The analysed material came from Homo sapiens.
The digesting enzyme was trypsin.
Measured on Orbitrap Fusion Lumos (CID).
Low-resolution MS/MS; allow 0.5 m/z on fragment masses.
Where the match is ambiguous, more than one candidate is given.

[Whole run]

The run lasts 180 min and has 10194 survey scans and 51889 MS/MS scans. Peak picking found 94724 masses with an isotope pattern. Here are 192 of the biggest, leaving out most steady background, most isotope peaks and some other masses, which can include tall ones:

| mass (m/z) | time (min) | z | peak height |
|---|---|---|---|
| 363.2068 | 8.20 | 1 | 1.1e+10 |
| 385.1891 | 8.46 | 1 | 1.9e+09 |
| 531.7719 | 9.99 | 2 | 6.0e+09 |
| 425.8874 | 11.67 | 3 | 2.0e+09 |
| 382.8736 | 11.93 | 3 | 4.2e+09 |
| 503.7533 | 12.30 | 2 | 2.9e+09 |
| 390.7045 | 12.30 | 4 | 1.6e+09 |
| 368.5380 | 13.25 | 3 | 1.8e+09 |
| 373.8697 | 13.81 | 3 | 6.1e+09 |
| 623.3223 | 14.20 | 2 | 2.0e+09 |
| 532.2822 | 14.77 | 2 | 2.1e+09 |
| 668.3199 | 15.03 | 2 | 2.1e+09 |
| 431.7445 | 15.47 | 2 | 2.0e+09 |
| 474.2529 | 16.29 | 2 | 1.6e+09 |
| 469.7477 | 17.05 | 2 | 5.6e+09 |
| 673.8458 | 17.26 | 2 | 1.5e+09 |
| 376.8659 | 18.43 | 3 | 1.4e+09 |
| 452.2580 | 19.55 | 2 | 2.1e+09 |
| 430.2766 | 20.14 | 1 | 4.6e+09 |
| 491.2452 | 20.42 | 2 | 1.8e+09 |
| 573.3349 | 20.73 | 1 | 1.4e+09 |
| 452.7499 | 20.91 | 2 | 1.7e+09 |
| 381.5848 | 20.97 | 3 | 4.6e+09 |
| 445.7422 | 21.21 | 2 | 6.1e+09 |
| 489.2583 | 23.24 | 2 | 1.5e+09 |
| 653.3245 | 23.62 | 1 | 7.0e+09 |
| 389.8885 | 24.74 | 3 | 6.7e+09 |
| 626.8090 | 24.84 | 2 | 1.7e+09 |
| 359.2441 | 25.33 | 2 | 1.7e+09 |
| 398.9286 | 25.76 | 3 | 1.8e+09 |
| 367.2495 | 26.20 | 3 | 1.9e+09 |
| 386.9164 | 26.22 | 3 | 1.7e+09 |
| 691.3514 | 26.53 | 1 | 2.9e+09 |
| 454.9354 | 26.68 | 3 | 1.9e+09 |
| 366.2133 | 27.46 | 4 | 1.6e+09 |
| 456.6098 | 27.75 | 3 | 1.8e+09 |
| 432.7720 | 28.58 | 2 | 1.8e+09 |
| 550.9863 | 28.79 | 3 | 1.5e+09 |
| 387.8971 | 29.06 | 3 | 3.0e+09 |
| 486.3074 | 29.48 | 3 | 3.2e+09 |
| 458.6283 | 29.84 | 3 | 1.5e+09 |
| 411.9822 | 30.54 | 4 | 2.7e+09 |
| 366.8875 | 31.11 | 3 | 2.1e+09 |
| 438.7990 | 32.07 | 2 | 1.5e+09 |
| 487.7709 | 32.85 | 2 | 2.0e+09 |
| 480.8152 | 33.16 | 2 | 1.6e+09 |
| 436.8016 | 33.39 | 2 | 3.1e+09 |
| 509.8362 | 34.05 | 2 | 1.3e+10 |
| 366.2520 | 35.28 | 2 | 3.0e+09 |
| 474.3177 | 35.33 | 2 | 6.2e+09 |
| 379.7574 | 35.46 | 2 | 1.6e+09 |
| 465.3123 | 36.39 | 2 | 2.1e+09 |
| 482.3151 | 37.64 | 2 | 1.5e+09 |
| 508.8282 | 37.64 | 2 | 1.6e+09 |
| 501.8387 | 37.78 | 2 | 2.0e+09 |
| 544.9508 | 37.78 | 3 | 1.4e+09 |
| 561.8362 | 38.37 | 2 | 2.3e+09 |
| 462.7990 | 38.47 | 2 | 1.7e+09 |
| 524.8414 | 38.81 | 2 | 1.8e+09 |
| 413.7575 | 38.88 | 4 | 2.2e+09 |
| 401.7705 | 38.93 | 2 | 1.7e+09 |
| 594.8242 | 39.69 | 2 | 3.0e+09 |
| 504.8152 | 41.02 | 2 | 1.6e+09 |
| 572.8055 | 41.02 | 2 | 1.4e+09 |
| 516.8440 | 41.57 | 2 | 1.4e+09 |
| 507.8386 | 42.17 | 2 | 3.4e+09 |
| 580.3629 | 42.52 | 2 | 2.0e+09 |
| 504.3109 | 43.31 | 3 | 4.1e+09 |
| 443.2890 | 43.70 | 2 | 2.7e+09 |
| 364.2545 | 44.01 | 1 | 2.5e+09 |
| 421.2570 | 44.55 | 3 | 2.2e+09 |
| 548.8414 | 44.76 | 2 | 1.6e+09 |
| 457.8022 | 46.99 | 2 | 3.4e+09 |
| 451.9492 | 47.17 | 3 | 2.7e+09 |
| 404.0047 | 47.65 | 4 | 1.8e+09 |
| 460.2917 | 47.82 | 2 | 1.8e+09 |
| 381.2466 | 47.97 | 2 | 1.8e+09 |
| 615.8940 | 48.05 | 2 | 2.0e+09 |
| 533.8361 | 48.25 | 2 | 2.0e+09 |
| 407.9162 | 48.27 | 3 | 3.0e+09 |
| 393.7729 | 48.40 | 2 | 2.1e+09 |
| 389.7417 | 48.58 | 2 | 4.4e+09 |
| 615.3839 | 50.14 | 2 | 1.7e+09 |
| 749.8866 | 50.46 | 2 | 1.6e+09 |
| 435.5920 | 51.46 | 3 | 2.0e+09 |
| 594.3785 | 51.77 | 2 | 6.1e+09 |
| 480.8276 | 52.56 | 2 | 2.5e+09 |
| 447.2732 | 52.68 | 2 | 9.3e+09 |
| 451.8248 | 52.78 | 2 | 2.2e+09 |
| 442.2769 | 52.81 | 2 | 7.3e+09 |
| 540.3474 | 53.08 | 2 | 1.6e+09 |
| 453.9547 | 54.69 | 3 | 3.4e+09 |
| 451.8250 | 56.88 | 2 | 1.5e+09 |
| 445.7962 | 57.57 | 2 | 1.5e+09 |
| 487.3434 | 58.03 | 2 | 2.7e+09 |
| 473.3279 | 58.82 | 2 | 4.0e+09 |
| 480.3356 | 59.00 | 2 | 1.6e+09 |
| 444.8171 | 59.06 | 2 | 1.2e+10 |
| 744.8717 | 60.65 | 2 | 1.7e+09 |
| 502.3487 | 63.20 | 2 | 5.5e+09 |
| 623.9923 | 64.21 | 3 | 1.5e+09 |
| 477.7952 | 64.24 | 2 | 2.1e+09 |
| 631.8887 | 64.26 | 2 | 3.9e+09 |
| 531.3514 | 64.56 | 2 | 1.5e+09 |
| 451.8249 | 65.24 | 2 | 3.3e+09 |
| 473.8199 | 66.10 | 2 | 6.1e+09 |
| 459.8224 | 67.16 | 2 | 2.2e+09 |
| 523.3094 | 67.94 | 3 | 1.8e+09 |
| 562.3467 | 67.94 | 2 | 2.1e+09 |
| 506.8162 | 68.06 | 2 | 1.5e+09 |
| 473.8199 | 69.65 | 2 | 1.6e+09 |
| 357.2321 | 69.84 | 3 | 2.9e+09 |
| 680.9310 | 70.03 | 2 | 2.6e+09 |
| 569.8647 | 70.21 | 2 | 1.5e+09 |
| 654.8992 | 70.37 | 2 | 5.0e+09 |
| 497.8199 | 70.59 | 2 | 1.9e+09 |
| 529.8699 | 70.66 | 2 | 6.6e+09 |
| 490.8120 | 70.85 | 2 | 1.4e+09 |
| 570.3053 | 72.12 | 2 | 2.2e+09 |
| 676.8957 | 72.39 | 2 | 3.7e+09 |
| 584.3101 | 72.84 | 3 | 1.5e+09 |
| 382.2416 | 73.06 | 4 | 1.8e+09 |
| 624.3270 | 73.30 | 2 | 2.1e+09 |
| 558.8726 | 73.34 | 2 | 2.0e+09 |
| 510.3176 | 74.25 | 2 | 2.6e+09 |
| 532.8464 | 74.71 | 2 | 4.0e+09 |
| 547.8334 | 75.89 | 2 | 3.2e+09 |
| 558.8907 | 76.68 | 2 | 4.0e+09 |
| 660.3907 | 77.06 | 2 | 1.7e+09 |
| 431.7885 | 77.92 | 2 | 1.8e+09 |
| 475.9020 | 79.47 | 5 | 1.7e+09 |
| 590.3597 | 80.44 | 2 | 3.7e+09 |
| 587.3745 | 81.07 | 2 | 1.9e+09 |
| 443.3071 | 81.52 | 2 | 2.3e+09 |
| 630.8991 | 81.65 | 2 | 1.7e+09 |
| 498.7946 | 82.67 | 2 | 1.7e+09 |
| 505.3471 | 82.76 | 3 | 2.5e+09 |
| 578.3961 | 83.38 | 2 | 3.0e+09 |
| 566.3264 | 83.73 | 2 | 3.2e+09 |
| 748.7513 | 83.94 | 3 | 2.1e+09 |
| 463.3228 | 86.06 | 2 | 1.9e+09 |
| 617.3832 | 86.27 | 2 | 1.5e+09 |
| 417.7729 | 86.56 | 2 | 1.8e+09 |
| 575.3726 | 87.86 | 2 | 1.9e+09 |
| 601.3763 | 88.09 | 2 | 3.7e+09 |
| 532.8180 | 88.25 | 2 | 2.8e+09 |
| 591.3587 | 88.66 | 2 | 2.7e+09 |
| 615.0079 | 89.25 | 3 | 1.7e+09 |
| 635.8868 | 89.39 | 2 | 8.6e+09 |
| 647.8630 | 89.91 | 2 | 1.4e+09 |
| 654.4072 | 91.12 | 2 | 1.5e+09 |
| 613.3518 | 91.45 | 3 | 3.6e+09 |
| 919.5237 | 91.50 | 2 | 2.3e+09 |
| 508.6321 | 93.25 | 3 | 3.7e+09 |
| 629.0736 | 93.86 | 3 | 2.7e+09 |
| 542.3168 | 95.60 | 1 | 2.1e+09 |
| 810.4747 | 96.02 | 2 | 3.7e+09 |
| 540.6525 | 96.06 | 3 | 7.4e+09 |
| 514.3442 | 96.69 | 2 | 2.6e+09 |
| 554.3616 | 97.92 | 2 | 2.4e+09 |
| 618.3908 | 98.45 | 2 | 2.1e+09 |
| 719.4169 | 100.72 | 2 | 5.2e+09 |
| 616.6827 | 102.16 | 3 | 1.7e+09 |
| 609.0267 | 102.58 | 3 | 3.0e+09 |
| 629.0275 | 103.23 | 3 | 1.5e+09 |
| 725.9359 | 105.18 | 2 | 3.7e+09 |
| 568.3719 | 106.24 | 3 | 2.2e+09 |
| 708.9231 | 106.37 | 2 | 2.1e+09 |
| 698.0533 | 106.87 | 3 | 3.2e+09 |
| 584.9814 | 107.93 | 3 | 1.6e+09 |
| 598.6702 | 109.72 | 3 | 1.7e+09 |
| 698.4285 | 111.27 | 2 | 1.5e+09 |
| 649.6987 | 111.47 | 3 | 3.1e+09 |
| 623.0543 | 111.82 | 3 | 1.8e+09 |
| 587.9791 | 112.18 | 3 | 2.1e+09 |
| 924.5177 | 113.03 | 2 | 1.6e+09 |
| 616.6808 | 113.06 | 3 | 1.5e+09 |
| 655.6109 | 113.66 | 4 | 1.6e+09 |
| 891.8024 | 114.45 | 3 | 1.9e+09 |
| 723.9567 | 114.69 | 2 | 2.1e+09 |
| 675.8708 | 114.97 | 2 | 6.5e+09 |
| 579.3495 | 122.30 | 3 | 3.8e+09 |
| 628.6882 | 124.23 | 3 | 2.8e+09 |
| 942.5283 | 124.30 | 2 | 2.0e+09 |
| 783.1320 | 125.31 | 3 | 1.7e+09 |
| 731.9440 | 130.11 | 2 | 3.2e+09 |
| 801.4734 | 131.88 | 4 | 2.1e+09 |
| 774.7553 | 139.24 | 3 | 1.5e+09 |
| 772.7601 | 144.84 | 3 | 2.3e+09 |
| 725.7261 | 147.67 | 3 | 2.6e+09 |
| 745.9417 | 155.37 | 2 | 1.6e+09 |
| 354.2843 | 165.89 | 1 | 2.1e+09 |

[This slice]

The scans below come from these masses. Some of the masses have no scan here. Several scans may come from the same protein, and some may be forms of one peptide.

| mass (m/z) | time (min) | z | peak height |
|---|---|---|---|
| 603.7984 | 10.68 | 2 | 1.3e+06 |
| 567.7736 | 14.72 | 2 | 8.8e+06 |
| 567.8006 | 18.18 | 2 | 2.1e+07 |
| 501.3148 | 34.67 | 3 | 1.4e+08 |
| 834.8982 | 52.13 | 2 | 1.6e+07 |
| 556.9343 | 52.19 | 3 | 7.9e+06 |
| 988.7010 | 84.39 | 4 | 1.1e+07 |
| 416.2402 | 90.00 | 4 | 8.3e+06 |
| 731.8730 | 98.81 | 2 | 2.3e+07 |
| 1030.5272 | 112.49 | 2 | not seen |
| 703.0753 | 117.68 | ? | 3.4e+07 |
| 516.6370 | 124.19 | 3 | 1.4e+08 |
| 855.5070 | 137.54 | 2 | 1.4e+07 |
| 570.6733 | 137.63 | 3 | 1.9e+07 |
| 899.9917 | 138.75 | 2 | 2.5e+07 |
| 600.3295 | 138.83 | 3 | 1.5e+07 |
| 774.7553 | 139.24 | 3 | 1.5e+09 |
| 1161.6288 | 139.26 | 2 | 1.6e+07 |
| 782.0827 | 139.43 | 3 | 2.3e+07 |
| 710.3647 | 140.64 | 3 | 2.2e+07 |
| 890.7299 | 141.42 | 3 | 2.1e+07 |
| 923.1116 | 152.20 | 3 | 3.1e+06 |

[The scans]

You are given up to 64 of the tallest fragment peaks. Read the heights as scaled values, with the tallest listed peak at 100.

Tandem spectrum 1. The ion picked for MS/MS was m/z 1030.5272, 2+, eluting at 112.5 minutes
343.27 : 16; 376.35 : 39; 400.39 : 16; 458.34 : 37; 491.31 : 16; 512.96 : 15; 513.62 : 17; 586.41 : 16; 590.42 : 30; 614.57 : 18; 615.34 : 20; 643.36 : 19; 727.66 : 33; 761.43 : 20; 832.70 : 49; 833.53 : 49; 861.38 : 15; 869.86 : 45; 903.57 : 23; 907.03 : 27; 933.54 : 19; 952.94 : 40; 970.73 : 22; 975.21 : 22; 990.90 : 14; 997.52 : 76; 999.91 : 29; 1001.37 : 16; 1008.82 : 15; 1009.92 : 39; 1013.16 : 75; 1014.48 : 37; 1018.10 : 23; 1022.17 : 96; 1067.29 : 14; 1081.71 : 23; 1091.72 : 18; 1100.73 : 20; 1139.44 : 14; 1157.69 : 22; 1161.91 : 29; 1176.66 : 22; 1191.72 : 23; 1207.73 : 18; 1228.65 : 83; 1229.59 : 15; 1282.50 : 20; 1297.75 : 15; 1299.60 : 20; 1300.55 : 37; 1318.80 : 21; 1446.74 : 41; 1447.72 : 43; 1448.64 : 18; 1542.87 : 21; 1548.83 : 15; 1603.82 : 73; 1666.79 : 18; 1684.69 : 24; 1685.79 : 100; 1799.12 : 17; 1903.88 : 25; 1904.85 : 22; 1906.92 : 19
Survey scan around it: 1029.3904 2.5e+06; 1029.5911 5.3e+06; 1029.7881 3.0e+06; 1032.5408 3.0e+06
Fragment annotation: y_1 376.35, y_2 491.31, y_7 997.52, y_8 1157.69, y_9 1228.65, y_10 1299.60, y_11 1446.74, b_1 343.27, b_2 458.34, b_4 614.57, b_5 761.43, b_6 832.70, b_7 903.57, b_9 1191.72, b_14-H2O 1666.79, a_4 586.41, y_9 M+1 1229.59, y_11 M+1 1447.72
Peptide call: (+229.16)-IDGVFAAC(+57.02)QSGSFDK(+229.16) (99%)
Protein: Replication factor C subunit 4 (RFC4, P35249)

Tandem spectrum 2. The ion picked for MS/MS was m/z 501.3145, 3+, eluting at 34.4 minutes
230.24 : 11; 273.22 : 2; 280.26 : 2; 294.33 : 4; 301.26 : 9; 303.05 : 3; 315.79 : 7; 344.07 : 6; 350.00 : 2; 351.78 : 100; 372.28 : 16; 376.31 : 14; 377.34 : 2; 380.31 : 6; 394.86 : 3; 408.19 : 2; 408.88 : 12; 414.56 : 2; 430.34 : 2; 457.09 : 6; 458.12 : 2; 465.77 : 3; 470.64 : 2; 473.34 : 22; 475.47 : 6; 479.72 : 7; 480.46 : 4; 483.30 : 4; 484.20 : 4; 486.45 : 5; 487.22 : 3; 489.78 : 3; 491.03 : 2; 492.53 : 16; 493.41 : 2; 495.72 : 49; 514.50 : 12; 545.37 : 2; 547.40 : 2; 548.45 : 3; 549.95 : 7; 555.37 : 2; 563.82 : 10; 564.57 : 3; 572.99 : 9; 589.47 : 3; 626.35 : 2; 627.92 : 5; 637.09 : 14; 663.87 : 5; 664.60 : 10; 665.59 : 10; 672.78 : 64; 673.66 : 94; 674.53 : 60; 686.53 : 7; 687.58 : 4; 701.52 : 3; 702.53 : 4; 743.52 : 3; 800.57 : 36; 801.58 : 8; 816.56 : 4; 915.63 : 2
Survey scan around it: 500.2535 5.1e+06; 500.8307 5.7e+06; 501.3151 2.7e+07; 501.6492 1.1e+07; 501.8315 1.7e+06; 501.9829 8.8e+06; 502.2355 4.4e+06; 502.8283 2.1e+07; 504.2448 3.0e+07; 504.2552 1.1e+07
Fragment annotation: y_1 376.31, y_2 475.47, y_3 589.47, y_4 686.53, y_5 743.52, y_5++ 372.28, y_6 800.57, y_7 915.63, b_2 702.53, b_2++ 351.78, b_4 816.56, b_4++ 408.88, b_6++ 514.50, b_7++ 563.82, p-H2O+++ 495.72, y_1 M+1 377.34, y_6 M+1 801.58
Peptide call: (+229.16)-K(+229.16)DGGPNVK(+229.16) (99%)
Protein: SWI/SNF complex subunit SMARCC2 (SMARCC2, Q8TAQ2)

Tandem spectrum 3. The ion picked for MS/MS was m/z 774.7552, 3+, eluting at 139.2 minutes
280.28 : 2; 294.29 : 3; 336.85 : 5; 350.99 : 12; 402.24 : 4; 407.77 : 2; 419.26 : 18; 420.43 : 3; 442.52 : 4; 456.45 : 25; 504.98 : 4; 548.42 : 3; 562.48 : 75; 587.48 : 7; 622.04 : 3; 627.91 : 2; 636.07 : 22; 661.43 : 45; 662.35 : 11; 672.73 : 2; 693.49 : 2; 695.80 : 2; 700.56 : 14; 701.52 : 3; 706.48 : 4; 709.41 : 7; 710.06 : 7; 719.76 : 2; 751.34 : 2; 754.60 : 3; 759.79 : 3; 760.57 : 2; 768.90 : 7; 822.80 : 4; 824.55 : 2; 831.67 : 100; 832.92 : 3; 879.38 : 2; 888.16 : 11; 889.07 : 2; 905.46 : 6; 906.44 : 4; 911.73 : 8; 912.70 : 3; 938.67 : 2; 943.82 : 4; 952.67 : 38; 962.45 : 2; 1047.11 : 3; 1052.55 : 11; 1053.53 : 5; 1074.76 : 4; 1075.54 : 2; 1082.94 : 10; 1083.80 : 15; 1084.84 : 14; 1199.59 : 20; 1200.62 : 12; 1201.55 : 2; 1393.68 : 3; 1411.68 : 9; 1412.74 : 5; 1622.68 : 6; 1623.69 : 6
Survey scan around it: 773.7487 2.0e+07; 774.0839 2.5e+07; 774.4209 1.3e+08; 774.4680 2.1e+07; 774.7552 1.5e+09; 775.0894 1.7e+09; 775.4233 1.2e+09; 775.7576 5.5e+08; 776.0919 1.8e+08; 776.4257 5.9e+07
Fragment annotation: y_3 419.26, y_4 548.42, y_5 661.43, y_7 905.46, y_8 1052.55, y_9 1199.59, y_11 1411.68, y_11++ 706.48, y_13 1622.68, b_1 587.48, b_1++ 294.29, b_2 700.56, b_2++ 350.99, b_4 911.73, b_4++ 456.45, b_5++ 504.98, b_6++ 562.48, b_7++ 636.07, b_8++ 709.41, b_10++ 831.67, b_11++ 888.16, b_12++ 952.67, b_14++ 1074.76, y_3-NH3 402.24, y_11-H2O 1393.68, p-H2O+++ 768.90, y_3 M+1 420.43, y_5 M+1 662.35, b_2 M+1 701.52, y_7 M+1 906.44, b_4 M+1 912.70, y_8 M+1 1053.53, y_9 M+1 1200.62, y_11 M+1 1412.74, y_13 M+1 1623.69
Peptide call: (+229.16)-K(+229.16)IPNPDFFEDLEPFR (99%)
Protein: Calnexin (CANX, P27824)

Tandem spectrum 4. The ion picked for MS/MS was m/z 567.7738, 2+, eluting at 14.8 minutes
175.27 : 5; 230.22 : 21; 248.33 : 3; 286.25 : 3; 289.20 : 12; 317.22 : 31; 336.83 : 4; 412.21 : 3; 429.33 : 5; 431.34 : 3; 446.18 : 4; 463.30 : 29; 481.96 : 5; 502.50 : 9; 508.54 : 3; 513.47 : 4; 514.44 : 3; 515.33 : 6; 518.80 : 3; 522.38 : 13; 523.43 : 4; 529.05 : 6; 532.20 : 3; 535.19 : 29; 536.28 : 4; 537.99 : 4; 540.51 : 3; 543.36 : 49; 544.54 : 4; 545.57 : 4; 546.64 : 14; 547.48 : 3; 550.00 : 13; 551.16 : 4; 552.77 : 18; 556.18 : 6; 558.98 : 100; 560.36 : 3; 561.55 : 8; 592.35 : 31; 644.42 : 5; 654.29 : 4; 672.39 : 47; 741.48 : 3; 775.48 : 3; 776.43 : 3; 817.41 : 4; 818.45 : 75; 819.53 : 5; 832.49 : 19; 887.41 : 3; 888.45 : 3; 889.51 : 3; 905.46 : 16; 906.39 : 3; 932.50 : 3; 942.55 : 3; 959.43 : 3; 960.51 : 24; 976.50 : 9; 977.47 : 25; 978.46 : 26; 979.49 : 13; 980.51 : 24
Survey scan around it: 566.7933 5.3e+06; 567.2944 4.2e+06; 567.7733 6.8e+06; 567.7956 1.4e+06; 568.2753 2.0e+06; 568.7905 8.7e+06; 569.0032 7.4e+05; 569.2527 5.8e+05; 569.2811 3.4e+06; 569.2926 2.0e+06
Fragment annotation: y_1 175.27, y_3 463.30, y_4 592.35, y_6 818.45, b_1 317.22, b_3 543.36, b_4 672.39, b_5 832.49, b_6 960.51, y_2-NH3 286.25, y_3-NH3 446.18, b_6-H2O 942.55, a_1 289.20, a_3 515.33, a_4 644.42, a_6 932.50, p-H2O++ 558.98, b_3 M+1 544.54, y_6 M+1 819.53
Peptide call: (+229.16)-SPEEC(+57.02)QR (95%)
Protein: Mis18-binding protein 1 (MIS18BP1, Q6P0N0)

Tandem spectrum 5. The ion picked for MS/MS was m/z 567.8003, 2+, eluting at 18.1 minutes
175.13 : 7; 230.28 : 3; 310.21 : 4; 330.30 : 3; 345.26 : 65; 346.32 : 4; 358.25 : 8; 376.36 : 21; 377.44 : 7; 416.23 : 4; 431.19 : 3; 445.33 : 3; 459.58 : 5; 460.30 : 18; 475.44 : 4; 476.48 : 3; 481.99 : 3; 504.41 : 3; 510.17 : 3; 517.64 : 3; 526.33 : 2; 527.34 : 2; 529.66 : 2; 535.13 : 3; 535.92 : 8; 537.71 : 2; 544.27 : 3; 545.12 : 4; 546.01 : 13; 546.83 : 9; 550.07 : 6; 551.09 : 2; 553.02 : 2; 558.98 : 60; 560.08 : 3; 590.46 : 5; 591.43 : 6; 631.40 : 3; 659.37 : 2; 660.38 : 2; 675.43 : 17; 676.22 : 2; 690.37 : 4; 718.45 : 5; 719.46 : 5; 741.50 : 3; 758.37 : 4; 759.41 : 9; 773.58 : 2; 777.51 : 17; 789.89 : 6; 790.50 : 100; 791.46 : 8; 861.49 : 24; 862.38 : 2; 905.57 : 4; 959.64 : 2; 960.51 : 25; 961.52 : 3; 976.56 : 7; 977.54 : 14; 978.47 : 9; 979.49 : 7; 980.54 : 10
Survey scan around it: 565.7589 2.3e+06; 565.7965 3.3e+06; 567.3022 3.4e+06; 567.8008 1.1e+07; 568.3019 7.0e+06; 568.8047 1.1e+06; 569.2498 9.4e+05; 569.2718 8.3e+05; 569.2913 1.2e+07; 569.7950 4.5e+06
Fragment annotation: y_1 175.13, y_3 345.26, y_4 460.30, y_6 690.37, y_7 777.51, b_1 358.25, b_2 445.33, b_4 675.43, b_5 790.50, b_6 861.49, b_7 960.51, y_7-H2O 759.41, a_1 330.30, p-H2O++ 558.98, b_5 M+1 791.46, b_6 M+1 862.38, b_7 M+1 961.52
Peptide call: (+229.16)-QSTEDAVR (99%)
Protein: Trafficking protein particle complex subunit 8 (TRAPPC8, Q9Y2L5)

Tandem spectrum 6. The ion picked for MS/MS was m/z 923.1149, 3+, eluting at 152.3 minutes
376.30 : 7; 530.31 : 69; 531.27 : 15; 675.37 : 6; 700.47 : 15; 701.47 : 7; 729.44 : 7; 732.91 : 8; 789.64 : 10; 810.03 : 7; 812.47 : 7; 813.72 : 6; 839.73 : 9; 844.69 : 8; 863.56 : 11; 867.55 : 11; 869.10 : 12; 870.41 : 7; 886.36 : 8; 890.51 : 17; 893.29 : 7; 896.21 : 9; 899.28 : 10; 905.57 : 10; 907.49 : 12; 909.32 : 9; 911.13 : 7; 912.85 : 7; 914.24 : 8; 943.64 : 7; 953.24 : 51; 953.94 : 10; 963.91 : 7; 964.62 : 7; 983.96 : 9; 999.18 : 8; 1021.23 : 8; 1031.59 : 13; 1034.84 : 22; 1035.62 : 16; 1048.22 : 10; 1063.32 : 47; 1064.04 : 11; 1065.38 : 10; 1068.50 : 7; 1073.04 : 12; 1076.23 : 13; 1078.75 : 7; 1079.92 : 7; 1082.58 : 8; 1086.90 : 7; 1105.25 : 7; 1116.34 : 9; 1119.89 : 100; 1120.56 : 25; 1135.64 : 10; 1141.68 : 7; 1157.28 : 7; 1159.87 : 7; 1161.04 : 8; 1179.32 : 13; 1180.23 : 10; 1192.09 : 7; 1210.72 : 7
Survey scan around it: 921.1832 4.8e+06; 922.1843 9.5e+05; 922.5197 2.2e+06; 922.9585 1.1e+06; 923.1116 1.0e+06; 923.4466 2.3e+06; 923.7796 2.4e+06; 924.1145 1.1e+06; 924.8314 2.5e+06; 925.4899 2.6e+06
Fragment annotation: y_4 530.31, y_6 700.47, y_7 863.56, y_18++ 1105.25, b_6 964.62, b_12++ 839.73, b_14++ 953.24, b_15++ 1034.84, b_16++ 1063.32, b_17++ 1119.89, y_4 M+1 531.27
Peptide call: (+229.16)-EEAC(+57.02)NMAWELLTQVYGIPEER (90%)
Protein: Alanine--tRNA ligase, mitochondrial (AARS2, Q5JTZ9)

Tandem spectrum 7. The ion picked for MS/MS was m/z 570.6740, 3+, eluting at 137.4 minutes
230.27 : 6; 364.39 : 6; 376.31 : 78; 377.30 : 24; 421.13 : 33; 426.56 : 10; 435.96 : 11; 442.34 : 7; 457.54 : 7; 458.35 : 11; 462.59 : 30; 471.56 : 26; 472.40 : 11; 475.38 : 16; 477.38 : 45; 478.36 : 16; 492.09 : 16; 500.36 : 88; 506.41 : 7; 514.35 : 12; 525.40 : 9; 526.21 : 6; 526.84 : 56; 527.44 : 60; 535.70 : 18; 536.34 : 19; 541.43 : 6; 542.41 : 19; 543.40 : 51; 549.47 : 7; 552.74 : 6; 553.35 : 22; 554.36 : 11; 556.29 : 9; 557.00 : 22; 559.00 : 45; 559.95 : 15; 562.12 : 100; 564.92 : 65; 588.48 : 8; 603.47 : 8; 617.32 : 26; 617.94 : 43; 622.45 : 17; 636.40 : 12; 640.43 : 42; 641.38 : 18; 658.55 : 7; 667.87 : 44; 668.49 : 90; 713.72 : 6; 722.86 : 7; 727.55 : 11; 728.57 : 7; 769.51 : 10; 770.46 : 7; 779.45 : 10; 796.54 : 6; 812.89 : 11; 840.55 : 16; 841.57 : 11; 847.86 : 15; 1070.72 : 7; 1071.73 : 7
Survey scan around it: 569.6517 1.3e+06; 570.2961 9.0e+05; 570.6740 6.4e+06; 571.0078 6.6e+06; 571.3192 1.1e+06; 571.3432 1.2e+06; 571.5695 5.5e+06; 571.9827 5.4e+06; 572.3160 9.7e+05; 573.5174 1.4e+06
Fragment annotation: y_1 376.31, y_2 477.38, y_3 640.43, y_4 769.51, y_5++ 435.96, b_3 527.44, b_5 727.55, b_5++ 364.39, b_6 840.55, b_6++ 421.13, b_7++ 471.56, b_8 1070.72, b_9++ 617.32, b_10++ 667.87, y_3-H2O 622.45, b_7-H2O++ 462.59, b_8-H2O++ 526.84, p-H2O+++ 564.92, y_1 M+1 377.30, y_2 M+1 478.36, y_3 M+1 641.38, b_5 M+1 728.57, b_6 M+1 841.57
Peptide call: (+229.16)-ALIEAITEYTK(+229.16) (99%)
Protein: Diablo IAP-binding mitochondrial protein (DIABLO, Q9NR28)

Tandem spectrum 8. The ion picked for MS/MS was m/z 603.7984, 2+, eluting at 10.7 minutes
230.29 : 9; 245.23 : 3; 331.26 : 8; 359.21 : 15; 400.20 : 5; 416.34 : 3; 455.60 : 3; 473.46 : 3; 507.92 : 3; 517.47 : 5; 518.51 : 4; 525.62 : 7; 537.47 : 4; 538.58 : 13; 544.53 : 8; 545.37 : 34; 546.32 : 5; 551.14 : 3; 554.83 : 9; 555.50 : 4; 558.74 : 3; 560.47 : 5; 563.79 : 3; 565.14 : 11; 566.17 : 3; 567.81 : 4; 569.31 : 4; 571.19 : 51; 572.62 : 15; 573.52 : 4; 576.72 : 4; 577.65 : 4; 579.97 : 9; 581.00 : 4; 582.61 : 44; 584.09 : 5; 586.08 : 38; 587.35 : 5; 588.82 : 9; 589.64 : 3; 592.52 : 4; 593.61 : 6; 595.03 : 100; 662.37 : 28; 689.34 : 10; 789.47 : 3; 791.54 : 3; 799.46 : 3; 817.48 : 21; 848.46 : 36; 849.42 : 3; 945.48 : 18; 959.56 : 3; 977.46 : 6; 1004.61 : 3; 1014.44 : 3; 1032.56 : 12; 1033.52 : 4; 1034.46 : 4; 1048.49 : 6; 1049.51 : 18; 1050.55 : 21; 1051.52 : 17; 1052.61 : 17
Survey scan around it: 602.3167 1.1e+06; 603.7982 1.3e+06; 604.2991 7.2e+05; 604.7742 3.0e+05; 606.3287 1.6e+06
Fragment annotation: y_6 662.37, y_7 791.54, y_8 848.46, b_1 359.21, b_2 416.34, b_3 545.37, b_5 689.34, b_6 817.48, b_7 945.48, b_8 1032.56, y_2-NH3 245.23, y_5-H2O 587.35, b_6-H2O 799.46, b_8-H2O 1014.44, a_1 331.26, a_3 517.47, a_6 789.47, p-H2O++ 595.03, b_3 M+1 546.32, y_8 M+1 849.42, b_8 M+1 1033.52
Peptide call: (+229.16)-EGEGSQQSR (99%)
Protein: Neurabin-1 (PPP1R9A, Q9ULJ8)

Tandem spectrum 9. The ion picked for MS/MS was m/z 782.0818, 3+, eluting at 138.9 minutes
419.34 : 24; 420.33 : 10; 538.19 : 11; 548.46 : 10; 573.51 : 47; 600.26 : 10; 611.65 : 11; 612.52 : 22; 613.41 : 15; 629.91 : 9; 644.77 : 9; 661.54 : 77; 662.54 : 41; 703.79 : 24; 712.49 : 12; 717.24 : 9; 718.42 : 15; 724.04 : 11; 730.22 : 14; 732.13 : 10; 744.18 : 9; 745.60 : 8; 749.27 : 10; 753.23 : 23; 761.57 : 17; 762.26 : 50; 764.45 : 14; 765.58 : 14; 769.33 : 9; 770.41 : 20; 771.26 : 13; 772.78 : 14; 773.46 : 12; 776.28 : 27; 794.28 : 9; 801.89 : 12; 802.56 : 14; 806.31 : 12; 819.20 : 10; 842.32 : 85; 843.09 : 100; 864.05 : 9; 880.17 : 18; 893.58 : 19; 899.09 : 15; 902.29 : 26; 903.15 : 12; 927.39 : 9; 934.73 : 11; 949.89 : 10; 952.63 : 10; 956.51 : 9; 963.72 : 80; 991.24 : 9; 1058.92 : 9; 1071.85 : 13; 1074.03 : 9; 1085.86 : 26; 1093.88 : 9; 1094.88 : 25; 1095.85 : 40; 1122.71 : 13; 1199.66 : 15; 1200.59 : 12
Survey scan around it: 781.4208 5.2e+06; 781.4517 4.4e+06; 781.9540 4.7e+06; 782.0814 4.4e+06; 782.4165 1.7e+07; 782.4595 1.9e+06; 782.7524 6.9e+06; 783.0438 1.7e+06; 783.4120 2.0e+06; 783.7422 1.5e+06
Against scan 3, the neutral mass is about 21.98 Da heavier. Recurring here: scan 3's y_3, y_4 and y_5. Moved by the same mass, divided by the ion's charge: that scan's b_10++ to 842.32, b_11++ to 899.09, b_12++ to 963.72, b_14++ to 1085.86, y_7 to 927.39.
Fragment annotation: y_3 419.34, y_4 548.46, y_5 661.54, y_7 927.39, y_9++ 611.65, b_10++ 842.32, b_11++ 899.09, b_12++ 963.72, b_14++ 1085.86, b_4-H2O 893.58, y_5 M+1 662.54
Peptide call: (+229.16)-K(+229.16)IPNPDFFEDLEPFR + a sodium ion in place of a proton (+21.982 Da) (site open) (90%)
Protein: Calnexin (CANX, P27824)

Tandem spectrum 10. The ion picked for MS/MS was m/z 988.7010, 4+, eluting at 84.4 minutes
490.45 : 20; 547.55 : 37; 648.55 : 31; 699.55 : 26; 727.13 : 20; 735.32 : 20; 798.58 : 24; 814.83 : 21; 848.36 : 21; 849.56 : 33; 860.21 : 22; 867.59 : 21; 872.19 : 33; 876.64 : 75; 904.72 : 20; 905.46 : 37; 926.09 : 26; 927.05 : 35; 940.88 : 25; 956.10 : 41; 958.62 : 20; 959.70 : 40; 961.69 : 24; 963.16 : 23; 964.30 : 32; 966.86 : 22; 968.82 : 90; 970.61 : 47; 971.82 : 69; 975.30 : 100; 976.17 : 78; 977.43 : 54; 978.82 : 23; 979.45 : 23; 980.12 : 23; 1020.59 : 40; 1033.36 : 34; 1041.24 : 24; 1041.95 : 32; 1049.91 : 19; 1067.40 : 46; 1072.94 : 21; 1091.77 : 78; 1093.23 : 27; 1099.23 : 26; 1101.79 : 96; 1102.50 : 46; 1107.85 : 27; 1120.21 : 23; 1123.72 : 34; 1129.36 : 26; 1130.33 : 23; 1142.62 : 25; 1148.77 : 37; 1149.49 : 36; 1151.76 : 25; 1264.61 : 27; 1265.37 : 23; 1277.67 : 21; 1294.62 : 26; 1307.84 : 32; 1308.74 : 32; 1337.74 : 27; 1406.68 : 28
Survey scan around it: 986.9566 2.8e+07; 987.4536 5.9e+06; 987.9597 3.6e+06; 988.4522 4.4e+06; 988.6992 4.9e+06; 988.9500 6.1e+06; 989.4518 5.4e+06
Fragment annotation: y_2 490.45, y_3 547.55, y_4 648.55, y_5 735.32, y_6 849.56, y_7 978.82, y_12++ 876.64, y_13++ 927.05, y_15++ 1041.95, y_16++ 1107.85, b_7 905.46, b_8 1020.59, b_9 1149.49, b_10 1277.67, b_11 1406.68, b_17++ 1049.91, b_19++ 1129.36, b_20++ 1307.84, b_15-H2O++ 926.09, b_17-H2O++ 1041.24, b_18-H2O++ 1091.77, b_19-H2O++ or y_26-H2O+++ 1120.21, y_10 or y_20++ 1337.74
Peptide call: (+229.16)-GGTMTDLDEQEDESMETTGK(+229.16)DEDENSTGNK(+229.16) with an M+1 precursor (99%)
Protein: SWI/SNF complex subunit SMARCC2 (SMARCC2, Q8TAQ2)

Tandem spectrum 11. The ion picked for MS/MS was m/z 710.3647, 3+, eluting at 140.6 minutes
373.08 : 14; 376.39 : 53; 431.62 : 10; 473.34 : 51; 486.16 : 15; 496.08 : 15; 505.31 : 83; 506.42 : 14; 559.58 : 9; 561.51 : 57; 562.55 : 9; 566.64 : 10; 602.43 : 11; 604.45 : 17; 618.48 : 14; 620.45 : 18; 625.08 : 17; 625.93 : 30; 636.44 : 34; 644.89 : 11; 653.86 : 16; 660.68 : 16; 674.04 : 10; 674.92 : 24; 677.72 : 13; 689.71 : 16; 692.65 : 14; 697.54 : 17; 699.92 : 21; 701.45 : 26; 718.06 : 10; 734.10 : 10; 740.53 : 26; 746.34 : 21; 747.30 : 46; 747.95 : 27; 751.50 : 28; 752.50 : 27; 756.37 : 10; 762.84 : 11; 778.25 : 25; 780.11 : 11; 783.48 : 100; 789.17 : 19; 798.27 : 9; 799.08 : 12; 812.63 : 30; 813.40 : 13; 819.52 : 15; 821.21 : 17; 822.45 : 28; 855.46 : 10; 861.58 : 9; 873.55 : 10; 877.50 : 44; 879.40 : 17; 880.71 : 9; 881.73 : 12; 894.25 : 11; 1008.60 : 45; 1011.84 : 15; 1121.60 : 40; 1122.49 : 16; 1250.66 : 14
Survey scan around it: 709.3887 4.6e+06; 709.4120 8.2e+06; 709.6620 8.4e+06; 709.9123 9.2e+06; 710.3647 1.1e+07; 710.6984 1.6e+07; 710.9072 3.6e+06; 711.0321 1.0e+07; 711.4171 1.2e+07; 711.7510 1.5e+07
Fragment annotation: y_1 376.39, y_3 636.44, y_4 751.50, y_5 879.40, y_7 1121.60, b_5 822.45, b_8 1250.66, b_8++ 625.93, b_10++ 747.30, b_12++ 877.50, y_7++ or b_7++ 561.51, y_6 or b_6 1008.60, y_7 M+1 1122.49
Peptide call: (+229.16)-GLMYQWIEQDMEK(+229.16) (99%)
Protein: 5'-nucleotidase domain-containing protein 2 (NT5DC2, Q9H857)

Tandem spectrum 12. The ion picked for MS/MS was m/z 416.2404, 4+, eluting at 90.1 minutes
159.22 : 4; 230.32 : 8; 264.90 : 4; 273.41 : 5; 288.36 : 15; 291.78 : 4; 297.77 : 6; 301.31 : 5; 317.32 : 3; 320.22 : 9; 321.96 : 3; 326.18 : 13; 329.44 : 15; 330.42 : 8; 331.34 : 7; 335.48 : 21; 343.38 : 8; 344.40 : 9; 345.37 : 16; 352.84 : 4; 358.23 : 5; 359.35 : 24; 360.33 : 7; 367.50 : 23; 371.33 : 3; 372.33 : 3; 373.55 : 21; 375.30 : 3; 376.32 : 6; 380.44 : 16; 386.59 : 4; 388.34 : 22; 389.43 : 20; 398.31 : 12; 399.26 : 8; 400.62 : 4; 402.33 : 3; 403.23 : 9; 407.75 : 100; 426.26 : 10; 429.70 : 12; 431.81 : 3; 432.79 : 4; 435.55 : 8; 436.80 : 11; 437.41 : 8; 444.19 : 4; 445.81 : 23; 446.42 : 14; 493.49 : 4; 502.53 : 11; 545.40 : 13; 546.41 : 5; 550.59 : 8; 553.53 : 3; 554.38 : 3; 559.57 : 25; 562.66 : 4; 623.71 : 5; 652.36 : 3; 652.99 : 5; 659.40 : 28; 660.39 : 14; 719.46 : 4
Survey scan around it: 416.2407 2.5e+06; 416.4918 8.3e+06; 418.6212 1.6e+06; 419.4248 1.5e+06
Fragment annotation: y_2 288.36, y_3 359.35, y_4 545.40, y_5 659.40, b_6++ 445.81, b_7++ 502.53, b_8++ 559.57, b_6-H2O++ 436.80, b_8-H2O++ 550.59, imm. W 159.22, y_3 M+1 360.33, y_4 M+1 546.41, y_5 M+1 660.39
Peptide call: (+229.16)-HTATHLLNWALR (98%)
Protein: Alanine--tRNA ligase, mitochondrial (AARS2, Q5JTZ9)

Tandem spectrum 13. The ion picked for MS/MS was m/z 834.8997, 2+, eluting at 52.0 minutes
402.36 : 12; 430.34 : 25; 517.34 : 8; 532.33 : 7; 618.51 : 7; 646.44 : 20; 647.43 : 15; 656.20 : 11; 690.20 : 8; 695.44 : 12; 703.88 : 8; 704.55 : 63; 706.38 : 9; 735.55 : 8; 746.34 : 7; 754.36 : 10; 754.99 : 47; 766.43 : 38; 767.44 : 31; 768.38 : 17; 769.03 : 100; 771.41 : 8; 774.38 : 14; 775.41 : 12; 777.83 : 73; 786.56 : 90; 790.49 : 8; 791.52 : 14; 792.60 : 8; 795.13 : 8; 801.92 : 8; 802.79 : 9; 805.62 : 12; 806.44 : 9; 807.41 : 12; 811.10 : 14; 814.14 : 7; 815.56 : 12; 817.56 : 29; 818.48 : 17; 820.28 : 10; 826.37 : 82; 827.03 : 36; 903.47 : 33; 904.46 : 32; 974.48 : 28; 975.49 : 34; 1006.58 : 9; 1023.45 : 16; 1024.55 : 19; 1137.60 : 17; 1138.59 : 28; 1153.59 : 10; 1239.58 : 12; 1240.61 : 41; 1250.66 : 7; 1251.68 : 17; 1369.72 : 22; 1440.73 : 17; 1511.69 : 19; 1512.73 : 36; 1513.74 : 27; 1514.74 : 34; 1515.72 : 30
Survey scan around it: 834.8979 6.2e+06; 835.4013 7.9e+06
Fragment annotation: y_4 532.33, y_5 695.44, y_6 766.43, y_8 1023.45, y_10 1239.58, b_2 430.34, b_3 517.34, b_4 646.44, b_5 774.38, b_6 903.47, b_7 974.48, b_8 1137.60, b_9 1250.66, b_10++ 703.88, y_8-NH3 1006.58, a_2 402.36, a_4 618.51, a_5 746.34, p-H2O++ 826.37
Peptide call: (+229.16)-AESEQEAYLRED (99%)
Protein: Diablo IAP-binding mitochondrial protein (DIABLO, Q9NR28)

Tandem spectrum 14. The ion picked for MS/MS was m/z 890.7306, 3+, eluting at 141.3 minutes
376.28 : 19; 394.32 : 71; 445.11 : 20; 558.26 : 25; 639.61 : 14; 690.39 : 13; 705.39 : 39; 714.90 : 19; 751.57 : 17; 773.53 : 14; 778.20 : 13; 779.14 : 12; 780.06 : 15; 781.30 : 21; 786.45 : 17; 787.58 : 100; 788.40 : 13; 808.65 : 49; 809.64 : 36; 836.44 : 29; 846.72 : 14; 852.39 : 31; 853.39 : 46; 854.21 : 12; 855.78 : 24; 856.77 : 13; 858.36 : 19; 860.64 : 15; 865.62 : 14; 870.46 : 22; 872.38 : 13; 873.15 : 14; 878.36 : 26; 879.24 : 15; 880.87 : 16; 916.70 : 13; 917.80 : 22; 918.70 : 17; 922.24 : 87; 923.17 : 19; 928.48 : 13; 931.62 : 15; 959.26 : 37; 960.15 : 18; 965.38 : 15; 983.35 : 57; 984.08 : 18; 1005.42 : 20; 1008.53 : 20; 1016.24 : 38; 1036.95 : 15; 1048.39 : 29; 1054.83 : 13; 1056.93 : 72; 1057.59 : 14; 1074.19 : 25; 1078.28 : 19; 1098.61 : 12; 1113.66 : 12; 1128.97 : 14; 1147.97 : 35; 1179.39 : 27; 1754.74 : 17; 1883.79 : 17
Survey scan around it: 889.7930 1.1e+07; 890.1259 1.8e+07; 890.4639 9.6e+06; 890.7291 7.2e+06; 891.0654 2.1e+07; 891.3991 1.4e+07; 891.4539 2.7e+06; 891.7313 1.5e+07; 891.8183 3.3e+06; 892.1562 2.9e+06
Fragment annotation: y_1 376.28, y_3 690.39, y_4 787.58, y_4++ 394.32, y_5 916.70, y_10++ 773.53, y_11++ 853.39, y_12++ 917.80, y_13++ 983.35, y_14++ 1056.93, y_15++ 1113.66, b_4 445.11, b_5 558.26, b_6 705.39, b_7 836.44, b_8 965.38, b_14 1754.74, b_15 1883.79, b_18++ 1147.97, y_4 M+1 788.40
Peptide call: (+42.01)-ADTDLFMEC(+57.02)EEEELEPWQK(+229.16) (99%)
Protein: Pogo transposable element with ZNF domain (POGZ, Q7Z3K3)

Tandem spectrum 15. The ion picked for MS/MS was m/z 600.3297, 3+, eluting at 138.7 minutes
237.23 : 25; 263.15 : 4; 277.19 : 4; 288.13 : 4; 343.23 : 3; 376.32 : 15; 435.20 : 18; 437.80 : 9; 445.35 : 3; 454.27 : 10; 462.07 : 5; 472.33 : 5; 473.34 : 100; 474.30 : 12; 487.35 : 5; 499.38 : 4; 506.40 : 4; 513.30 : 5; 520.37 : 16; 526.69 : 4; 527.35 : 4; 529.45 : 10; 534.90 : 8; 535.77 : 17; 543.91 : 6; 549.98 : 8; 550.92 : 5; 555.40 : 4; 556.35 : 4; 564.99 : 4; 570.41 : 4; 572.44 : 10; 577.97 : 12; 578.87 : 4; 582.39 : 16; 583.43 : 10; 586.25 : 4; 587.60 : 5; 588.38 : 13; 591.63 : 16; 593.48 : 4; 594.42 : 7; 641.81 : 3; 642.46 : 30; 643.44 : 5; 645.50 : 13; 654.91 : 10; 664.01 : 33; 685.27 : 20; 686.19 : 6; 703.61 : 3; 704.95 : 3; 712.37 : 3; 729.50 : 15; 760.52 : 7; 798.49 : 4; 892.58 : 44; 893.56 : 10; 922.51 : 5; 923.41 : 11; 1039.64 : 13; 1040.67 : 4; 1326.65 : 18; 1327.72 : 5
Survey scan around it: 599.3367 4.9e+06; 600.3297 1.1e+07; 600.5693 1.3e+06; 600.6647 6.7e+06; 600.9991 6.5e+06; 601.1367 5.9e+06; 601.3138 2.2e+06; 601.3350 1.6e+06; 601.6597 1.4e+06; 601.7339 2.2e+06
Fragment annotation: y_1 376.32, y_2 473.34, y_2++ 237.23, y_3 588.38, y_4 645.50, y_5 760.52, y_6++ 454.27, y_7++ 535.77, b_1 343.23, b_2 529.45, b_3 642.46, b_4 729.50, b_5 892.58, b_6 1039.64, b_6++ 520.37, b_7++ 577.97, b_9 1326.65, b_9++ 664.01, b_10++ 712.37, y_6-H2O++ 445.35, b_5-H2O++ 437.80, b_9-H2O++ 654.91, y_2 M+1 474.30, b_3 M+1 643.44, b_5 M+1 893.56, b_6 M+1 1040.67, b_9 M+1 1327.72
Peptide call: (+229.16)-LWISYFDGDPK(+229.16) (99%)
Protein: Alanine--tRNA ligase, mitochondrial (AARS2, Q5JTZ9)

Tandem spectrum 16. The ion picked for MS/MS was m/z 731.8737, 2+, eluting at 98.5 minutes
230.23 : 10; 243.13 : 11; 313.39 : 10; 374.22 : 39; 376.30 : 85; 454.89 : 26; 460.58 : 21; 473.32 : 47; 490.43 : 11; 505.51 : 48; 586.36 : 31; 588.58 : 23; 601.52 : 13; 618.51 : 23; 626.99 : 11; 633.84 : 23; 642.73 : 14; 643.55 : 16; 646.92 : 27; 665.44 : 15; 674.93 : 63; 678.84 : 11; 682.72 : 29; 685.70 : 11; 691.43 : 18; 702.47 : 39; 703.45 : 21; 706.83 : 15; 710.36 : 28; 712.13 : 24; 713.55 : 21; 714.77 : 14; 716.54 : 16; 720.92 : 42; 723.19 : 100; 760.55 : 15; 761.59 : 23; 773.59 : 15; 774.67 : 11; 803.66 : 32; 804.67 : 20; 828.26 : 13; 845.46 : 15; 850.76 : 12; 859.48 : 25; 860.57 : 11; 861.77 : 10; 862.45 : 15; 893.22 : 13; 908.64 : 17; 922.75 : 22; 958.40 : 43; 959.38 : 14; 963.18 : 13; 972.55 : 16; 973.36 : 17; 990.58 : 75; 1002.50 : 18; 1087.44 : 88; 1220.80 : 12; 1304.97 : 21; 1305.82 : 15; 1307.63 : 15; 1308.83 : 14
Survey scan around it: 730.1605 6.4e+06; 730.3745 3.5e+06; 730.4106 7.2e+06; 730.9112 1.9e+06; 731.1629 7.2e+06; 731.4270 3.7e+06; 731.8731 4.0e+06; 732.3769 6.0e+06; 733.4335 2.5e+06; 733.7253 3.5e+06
Fragment annotation: y_4 490.43, y_7 862.45, b_3 601.52, b_5 859.48, y_7-NH3 845.46, a_4 702.47, b_6 or y_8-H2O 973.36, b_7-NH3 or y_9-NH3 1087.44, p-H2O++ 723.19, b_5 M+1 860.57
Peptide call: (+229.16)-ELEEENMALR (45%) / (+229.16)-PM(+15.99)ESMHEK(+229.16) (20%)
Protein: Trafficking kinesin-binding protein 2 (TRAK2, O60296), if the peptide is right

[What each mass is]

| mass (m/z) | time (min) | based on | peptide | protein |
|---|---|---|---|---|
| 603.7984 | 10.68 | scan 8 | (+229.16)-EGEGSQQSR | PPP1R9A |
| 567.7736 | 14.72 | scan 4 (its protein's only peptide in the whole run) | (+229.16)-SPEEC(+57.02)QR | MIS18BP1 (rests on one peptide) |
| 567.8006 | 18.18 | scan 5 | (+229.16)-QSTEDAVR | TRAPPC8 |
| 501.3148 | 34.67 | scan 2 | (+229.16)-K(+229.16)DGGPNVK(+229.16) | SMARCC2 |
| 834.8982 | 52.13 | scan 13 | (+229.16)-AESEQEAYLRED | DIABLO |
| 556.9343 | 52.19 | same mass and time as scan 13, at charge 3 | (+229.16)-AESEQEAYLRED | DIABLO |
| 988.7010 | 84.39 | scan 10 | (+229.16)-GGTMTDLDEQEDESMETTGK(+229.16)DEDENSTGNK(+229.16) with an M+1 precursor | SMARCC2 |
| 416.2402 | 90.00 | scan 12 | (+229.16)-HTATHLLNWALR | AARS2 |
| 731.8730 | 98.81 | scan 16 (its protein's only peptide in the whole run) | (+229.16)-ELEEENMALR (only a guess) | TRAK2, if the peptide is right (rests on one peptide) |
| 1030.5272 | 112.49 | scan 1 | (+229.16)-IDGVFAAC(+57.02)QSGSFDK(+229.16) | RFC4 |
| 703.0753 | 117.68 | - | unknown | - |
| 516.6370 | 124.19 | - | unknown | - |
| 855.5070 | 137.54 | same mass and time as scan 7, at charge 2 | (+229.16)-ALIEAITEYTK(+229.16) | DIABLO |
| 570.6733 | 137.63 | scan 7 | (+229.16)-ALIEAITEYTK(+229.16) | DIABLO |
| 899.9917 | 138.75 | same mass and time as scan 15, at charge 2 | (+229.16)-LWISYFDGDPK(+229.16) | AARS2 |
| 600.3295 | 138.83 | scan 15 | (+229.16)-LWISYFDGDPK(+229.16) | AARS2 |
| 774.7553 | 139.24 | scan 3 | (+229.16)-K(+229.16)IPNPDFFEDLEPFR | CANX |
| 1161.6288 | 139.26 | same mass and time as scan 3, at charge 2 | (+229.16)-K(+229.16)IPNPDFFEDLEPFR | CANX |
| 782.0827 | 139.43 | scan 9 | (+229.16)-K(+229.16)IPNPDFFEDLEPFR and a sodium ion in place of a proton (+21.982 Da), position not fixed by the fragments | CANX |
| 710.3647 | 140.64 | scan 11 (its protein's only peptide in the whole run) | (+229.16)-GLMYQWIEQDMEK(+229.16) | NT5DC2 (rests on one peptide) |
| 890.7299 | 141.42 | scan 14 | (+42.01)-ADTDLFMEC(+57.02)EEEELEPWQK(+229.16) | POGZ |
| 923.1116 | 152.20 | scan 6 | (+229.16)-EEAC(+57.02)NMAWELLTQVYGIPEER | AARS2 |

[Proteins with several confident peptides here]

- Scans 2 and 10: 2 peptides of SWI/SNF complex subunit SMARCC2 (SMARCC2, Q8TAQ2). These scans cover residues 6-13 and 374-403 of its 1214 residues.
- Scans 6, 12 and 15: 3 peptides of Alanine--tRNA ligase, mitochondrial (AARS2, Q5JTZ9). These scans cover residues 146-177 and 632-643 of its 985 residues.
- Scans 7 and 13: 2 peptides of Diablo IAP-binding mitochondrial protein (DIABLO, Q9NR28). These scans cover residues 95-105 and 228-239 of its 239 residues.